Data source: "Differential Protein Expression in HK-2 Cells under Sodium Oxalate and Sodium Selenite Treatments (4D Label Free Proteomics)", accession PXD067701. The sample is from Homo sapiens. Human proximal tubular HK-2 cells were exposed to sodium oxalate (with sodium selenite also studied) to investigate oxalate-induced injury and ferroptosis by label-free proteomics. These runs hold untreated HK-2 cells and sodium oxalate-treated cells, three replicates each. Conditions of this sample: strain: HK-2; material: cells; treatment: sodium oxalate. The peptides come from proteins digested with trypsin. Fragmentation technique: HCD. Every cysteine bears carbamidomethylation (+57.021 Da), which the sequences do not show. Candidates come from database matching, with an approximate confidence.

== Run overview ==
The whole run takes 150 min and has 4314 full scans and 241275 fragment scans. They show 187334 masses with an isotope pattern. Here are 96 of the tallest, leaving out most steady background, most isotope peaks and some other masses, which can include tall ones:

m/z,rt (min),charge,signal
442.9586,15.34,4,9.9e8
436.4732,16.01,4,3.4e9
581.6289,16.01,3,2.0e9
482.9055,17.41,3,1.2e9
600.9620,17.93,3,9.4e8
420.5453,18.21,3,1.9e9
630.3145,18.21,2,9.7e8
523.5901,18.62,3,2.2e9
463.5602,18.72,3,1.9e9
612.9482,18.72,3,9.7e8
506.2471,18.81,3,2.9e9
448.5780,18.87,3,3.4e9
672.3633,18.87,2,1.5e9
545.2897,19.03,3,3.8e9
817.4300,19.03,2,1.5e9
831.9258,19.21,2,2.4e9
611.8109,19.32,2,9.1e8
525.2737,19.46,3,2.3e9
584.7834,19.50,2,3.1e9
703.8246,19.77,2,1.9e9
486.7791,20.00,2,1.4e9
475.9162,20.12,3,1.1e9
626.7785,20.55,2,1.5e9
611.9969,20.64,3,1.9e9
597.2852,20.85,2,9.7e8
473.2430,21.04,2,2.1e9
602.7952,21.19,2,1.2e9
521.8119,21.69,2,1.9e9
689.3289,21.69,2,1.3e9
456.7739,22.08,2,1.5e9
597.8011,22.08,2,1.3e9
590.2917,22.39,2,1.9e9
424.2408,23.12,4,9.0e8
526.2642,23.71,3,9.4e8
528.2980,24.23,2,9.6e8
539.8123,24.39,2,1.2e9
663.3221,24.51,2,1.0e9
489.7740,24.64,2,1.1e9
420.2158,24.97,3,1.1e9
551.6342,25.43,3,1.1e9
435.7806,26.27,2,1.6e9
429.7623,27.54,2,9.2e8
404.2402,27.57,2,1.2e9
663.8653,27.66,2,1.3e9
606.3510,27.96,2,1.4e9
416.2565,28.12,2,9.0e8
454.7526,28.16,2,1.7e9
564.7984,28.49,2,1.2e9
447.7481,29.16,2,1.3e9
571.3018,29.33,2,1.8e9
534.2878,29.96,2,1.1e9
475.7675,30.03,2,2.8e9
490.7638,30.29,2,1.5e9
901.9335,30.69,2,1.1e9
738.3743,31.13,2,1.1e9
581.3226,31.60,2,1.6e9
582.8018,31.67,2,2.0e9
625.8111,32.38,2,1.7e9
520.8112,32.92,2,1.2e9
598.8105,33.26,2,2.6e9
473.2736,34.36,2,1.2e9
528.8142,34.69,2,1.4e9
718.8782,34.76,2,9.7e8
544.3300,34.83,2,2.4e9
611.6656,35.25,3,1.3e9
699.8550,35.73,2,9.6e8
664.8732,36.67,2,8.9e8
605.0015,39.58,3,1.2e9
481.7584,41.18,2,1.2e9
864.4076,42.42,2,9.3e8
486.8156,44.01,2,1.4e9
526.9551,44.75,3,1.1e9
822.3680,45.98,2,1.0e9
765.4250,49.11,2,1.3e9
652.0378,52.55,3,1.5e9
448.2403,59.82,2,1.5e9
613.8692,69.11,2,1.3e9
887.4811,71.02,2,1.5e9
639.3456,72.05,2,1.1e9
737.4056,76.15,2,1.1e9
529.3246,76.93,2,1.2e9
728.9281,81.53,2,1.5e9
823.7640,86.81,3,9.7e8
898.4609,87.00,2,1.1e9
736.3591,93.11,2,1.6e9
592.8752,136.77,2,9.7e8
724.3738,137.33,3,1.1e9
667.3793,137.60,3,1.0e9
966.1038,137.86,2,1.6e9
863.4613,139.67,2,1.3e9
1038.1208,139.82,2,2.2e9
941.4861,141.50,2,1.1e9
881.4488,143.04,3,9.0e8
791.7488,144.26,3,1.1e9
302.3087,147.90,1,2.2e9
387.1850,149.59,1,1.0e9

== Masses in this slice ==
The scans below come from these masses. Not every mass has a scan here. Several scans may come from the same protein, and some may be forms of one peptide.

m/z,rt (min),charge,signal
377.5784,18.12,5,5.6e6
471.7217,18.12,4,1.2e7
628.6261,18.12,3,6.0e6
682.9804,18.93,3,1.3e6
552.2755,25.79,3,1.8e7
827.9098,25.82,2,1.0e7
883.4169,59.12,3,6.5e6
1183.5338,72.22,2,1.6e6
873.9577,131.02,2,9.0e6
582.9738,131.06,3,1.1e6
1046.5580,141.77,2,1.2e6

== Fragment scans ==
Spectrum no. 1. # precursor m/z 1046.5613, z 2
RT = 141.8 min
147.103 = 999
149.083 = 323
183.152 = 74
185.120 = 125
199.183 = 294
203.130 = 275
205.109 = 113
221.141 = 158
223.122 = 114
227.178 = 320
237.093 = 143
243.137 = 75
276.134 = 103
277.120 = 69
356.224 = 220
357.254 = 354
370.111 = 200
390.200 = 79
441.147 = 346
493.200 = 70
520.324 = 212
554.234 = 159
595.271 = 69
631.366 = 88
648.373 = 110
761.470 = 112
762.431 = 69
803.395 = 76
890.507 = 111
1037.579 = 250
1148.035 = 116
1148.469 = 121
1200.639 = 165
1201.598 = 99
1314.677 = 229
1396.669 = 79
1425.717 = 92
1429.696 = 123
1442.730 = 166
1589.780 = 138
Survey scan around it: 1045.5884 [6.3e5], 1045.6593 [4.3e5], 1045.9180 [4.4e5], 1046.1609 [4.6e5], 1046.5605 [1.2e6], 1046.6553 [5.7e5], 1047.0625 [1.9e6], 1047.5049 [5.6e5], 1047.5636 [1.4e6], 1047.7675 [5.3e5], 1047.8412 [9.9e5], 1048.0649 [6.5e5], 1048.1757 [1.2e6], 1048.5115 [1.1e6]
Assignment: LLEFFQNYFEIQYPLK, 0.99
Protein: Leucyl-cystinyl aminopeptidase (LNPEP, Q9UIQ6)
Peak assignments: y3 357.25, b2 227.18, a2 199.18, y8 1037.58, y10 1314.68, b3 356.22, y4 520.32, y11 1442.73, y9 1200.64, int NYFE 554.23, y12 1589.78, y6 761.47, y7 890.51, y5 648.37, y11-NH3 1425.72

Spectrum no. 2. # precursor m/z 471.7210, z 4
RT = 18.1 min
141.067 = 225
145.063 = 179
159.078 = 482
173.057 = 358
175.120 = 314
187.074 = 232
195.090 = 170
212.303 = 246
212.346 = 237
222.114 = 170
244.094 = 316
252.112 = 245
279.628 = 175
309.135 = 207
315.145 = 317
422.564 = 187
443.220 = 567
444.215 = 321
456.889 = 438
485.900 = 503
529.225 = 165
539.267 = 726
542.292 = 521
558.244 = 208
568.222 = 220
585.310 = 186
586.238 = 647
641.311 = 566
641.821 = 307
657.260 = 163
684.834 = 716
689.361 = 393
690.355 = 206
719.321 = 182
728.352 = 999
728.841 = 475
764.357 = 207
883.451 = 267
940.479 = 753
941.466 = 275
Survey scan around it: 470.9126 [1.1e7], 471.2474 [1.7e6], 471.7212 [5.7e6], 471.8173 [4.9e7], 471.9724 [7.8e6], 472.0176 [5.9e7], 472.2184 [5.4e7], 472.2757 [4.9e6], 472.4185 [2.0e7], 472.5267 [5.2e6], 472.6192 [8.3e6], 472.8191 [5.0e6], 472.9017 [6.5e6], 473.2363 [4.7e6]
Assignment: GGAGDASSGFHGGHFVHMR, 0.99
Protein: Heterogeneous nuclear ribonucleoprotein H3 (HNRNPH3, P31942)
Peak assignments: y13²⁺ 728.35, y8 940.48, y9²⁺ 539.27, y12²⁺ 684.83, y3 443.22, y11²⁺ 641.31, y4 542.29, y13³⁺ 485.90, int AS 159.08, y12³⁺ 456.89, y5 689.36, int GD 173.06, int AGD 244.09, y1 175.12, y7 883.45, int HGG 252.11, int DA 187.07, int AS-H2O 141.07, int SG 145.06, int HG 195.09, y3²⁺ 222.11

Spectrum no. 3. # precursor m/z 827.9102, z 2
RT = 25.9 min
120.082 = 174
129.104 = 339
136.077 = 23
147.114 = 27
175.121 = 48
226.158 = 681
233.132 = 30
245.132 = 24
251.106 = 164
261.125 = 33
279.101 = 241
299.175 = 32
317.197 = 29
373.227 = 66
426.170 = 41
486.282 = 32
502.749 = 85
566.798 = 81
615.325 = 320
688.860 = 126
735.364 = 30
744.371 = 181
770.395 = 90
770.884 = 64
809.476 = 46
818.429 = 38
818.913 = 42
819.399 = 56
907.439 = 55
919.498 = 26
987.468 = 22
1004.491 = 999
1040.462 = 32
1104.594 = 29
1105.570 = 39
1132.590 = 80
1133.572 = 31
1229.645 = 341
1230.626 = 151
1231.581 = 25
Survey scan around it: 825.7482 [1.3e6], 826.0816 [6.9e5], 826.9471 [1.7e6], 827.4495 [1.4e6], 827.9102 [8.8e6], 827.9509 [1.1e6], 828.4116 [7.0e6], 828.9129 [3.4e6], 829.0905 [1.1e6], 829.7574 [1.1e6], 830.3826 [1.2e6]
Assignment: DYFPKPYPNSEAAR, 0.99
Protein: Cytochrome c1, heme protein, mitochondrial (CYC1, P08574)
Peak assignments: y9 1004.49, int PK 226.16, y11 1229.65, y11²⁺ 615.33, b2 279.10, y7 744.37, imm F 120.08, a2 251.11, y12²⁺ 688.86, y13²⁺ 770.40, y9²⁺ 502.75, y10²⁺ 566.80, y10 1132.59, int FPK 373.23, precursor-NH3²⁺ 819.40, y8 907.44, y1 175.12, b3 426.17, int PY 261.13, int PY-CO 233.13, y3 317.20, int FP 245.13, imm Y 136.08, y9-NH3 987.47

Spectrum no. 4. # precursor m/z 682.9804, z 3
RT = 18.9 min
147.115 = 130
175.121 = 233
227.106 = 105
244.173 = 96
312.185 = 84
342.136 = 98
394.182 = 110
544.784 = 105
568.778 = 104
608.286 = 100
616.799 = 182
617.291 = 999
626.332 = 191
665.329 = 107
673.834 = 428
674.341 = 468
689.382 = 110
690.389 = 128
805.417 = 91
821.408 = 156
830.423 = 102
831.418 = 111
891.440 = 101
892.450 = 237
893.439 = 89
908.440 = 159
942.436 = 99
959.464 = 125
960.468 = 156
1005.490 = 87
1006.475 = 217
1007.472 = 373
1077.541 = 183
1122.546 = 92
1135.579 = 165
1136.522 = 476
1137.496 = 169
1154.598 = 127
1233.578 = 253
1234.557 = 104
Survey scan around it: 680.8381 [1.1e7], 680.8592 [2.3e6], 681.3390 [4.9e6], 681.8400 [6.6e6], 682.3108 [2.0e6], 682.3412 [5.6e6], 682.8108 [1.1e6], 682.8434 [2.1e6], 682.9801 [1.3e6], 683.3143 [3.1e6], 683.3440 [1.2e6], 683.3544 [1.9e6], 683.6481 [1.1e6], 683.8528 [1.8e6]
Assignment: YGGAGDASSGFHGGHFVHMR, 0.45
Protein: Heterogeneous nuclear ribonucleoprotein H3 (HNRNPH3, P31942), if the peptide is right
Peak assignments: y1 175.12, y19²⁺ 942.44

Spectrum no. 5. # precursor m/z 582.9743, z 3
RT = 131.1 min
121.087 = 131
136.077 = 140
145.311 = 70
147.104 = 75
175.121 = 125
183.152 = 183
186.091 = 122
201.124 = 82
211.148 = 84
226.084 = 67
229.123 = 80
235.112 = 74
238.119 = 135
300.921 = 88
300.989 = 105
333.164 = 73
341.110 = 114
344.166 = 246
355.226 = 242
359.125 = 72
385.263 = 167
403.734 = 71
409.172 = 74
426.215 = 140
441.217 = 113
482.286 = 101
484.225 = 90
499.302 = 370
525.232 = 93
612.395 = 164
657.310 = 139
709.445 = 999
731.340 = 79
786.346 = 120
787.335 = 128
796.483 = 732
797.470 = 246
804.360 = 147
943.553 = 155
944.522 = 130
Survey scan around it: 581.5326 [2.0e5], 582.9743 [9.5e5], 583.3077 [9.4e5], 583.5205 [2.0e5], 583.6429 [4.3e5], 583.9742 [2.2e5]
Assignment: ENDIANFFSPLNPIR, 0.99
Protein: Heterogeneous nuclear ribonucleoprotein H3 (HNRNPH3, P31942)
Peak assignments: y6 709.45, y7 796.48, y4 499.30, y6²⁺ 355.23, int PL-CO 183.15, y3 385.26, y5 612.40, y8 943.55, b7 804.36, b7-NH3 787.34, y1 175.12, int AN 186.09, b7-H2O 786.35, b3-H2O 341.11, y4-NH3 482.29, b5-H2O 525.23, int PL 211.15, int DI-CO 201.12, int DI 229.12, int FS 235.11, b3 359.13, b2-H2O 226.08

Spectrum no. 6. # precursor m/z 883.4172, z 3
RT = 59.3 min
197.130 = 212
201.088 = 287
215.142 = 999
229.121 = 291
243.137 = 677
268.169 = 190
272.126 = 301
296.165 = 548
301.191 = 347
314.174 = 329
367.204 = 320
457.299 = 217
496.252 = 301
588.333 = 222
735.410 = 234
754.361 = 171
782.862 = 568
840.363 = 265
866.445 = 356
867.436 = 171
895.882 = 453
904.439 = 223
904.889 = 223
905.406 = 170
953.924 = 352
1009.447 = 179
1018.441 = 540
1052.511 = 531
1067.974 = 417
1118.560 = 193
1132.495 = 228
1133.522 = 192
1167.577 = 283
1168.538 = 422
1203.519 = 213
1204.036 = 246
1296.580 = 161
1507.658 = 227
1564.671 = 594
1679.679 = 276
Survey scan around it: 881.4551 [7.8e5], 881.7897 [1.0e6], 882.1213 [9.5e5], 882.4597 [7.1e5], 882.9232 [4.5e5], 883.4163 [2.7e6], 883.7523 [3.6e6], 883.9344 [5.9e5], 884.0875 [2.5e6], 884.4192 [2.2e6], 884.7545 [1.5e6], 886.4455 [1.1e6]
Assignment: ELAAEVEVQDGPNEDGEMFMRPGK, 0.99
Protein: Cytochrome c1, heme protein, mitochondrial (CYC1, P08574)
Peak assignments: a2 215.14, b2 243.14, y14 1564.67, y14²⁺ 782.86, b3-H2O 296.17, y18²⁺ 1018.44, y9 1052.51, y16-NH3²⁺ 895.88, y19²⁺ 1067.97, y7 866.45, y17²⁺ 953.92, y3 301.19, b3 314.17, b4-H2O 367.20, int AAE 272.13, b5-H2O 496.25, int EV 229.12, int AE 201.09, y15²⁺ 840.36, y6 735.41, y20²⁺ 1132.50, y13 1507.66, y5 588.33, y4 457.30, y22²⁺ 1203.52, y18-H2O²⁺ 1009.45, y11 1296.58

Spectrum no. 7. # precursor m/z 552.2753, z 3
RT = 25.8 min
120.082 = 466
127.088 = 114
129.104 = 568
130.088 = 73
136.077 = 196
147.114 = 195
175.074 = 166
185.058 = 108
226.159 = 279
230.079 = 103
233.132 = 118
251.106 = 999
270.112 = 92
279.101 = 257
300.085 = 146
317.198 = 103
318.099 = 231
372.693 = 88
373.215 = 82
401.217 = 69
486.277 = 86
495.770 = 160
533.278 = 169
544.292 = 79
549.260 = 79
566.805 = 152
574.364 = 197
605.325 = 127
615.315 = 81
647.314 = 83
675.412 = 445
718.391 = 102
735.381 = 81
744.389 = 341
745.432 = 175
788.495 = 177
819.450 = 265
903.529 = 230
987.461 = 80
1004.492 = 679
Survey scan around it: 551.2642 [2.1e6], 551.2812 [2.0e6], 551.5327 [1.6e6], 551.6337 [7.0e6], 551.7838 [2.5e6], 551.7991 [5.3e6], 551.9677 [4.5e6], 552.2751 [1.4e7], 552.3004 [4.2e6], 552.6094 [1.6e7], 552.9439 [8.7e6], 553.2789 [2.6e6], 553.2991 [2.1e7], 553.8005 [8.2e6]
Same neutral mass as scan 3, at another charge and at about the same time. The peaks in common include that scan's b2, y3, y9, y10²⁺ and y11²⁺.
Assignment: DYFPKPYPNSEAAR, 0.99
Protein: Cytochrome c1, heme protein, mitochondrial (CYC1, P08574)
Peak assignments: a2 251.11, y9 1004.49, imm F 120.08, b2 279.10, imm Y 136.08, y5 533.28, y10²⁺ 566.81, y3 317.20, y7²⁺ 372.69, int PKPY 486.28, y6 647.31, y11²⁺ 615.32, y9-NH3 987.46

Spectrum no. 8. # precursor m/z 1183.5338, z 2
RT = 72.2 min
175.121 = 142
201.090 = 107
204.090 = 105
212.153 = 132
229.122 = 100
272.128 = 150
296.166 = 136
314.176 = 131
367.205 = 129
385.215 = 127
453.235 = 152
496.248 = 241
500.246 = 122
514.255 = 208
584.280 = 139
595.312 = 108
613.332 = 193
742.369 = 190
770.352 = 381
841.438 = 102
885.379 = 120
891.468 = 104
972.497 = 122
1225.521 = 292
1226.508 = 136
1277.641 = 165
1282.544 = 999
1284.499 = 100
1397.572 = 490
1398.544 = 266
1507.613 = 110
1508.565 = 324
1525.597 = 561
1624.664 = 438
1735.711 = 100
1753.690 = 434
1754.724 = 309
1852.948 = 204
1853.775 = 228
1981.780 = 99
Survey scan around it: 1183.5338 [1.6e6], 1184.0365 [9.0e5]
Relative to scan 6, this peptide measures about 282.18 Da lighter. Recurring here: that scan's b3. Shifted by that mass: scan 6's y4 to 175.12 (y1 here), y6 to 453.24 (y3 here), y7 to 584.28 (y4 here), y9 to 770.35 (y6 here).
Assignment: ELAAEVEVQDGPNEDGEMFMR, 0.99
Protein: Cytochrome c1, heme protein, mitochondrial (CYC1, P08574)
Peak assignments: y11 1282.54, y13 1525.60, y12 1397.57, y14 1624.66, y15 1753.69, y6 770.35, y13-NH3 1508.57, y10 1225.52, b5-H2O 496.25, b5 514.26, b6 613.33, b7 742.37, y3 453.24, int AAE 272.13, y1 175.12, y4 584.28, b3-H2O 296.17, b3 314.18, b4-H2O 367.21, b4 385.22, y7 885.38, y13-H2O 1507.61, b6-H2O 595.31, int AE 201.09, b8 841.44, int EV 229.12, y15-H2O 1735.71

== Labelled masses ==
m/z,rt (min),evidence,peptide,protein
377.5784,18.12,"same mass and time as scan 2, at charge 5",GGAGDASSGFHGGHFVHMR,HNRNPH3
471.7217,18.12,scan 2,GGAGDASSGFHGGHFVHMR,HNRNPH3
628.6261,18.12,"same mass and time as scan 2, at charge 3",GGAGDASSGFHGGHFVHMR,HNRNPH3
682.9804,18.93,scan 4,YGGAGDASSGFHGGHFVHMR (only a guess),"HNRNPH3, if the peptide is right"
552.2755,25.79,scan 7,DYFPKPYPNSEAAR,CYC1
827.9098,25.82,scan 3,DYFPKPYPNSEAAR,CYC1
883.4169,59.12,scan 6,ELAAEVEVQDGPNEDGEMFMRPGK,CYC1
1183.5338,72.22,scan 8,ELAAEVEVQDGPNEDGEMFMR,CYC1
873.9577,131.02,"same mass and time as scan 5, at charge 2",ENDIANFFSPLNPIR,HNRNPH3
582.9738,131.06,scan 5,ENDIANFFSPLNPIR,HNRNPH3
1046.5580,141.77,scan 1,LLEFFQNYFEIQYPLK,LNPEP

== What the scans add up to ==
- Scans 2 and 5: 2 peptides of Heterogeneous nuclear ribonucleoprotein H3 (HNRNPH3, P31942). These scans cover residues 182-200 and 208-222 of its 346 residues. Scan 4 may belong here too.
- Scans 3, 6, 7 and 8: 3 peptides of Cytochrome c1, heme protein, mitochondrial (CYC1, P08574). These scans cover residues 147-170 and 173-186 of its 325 residues.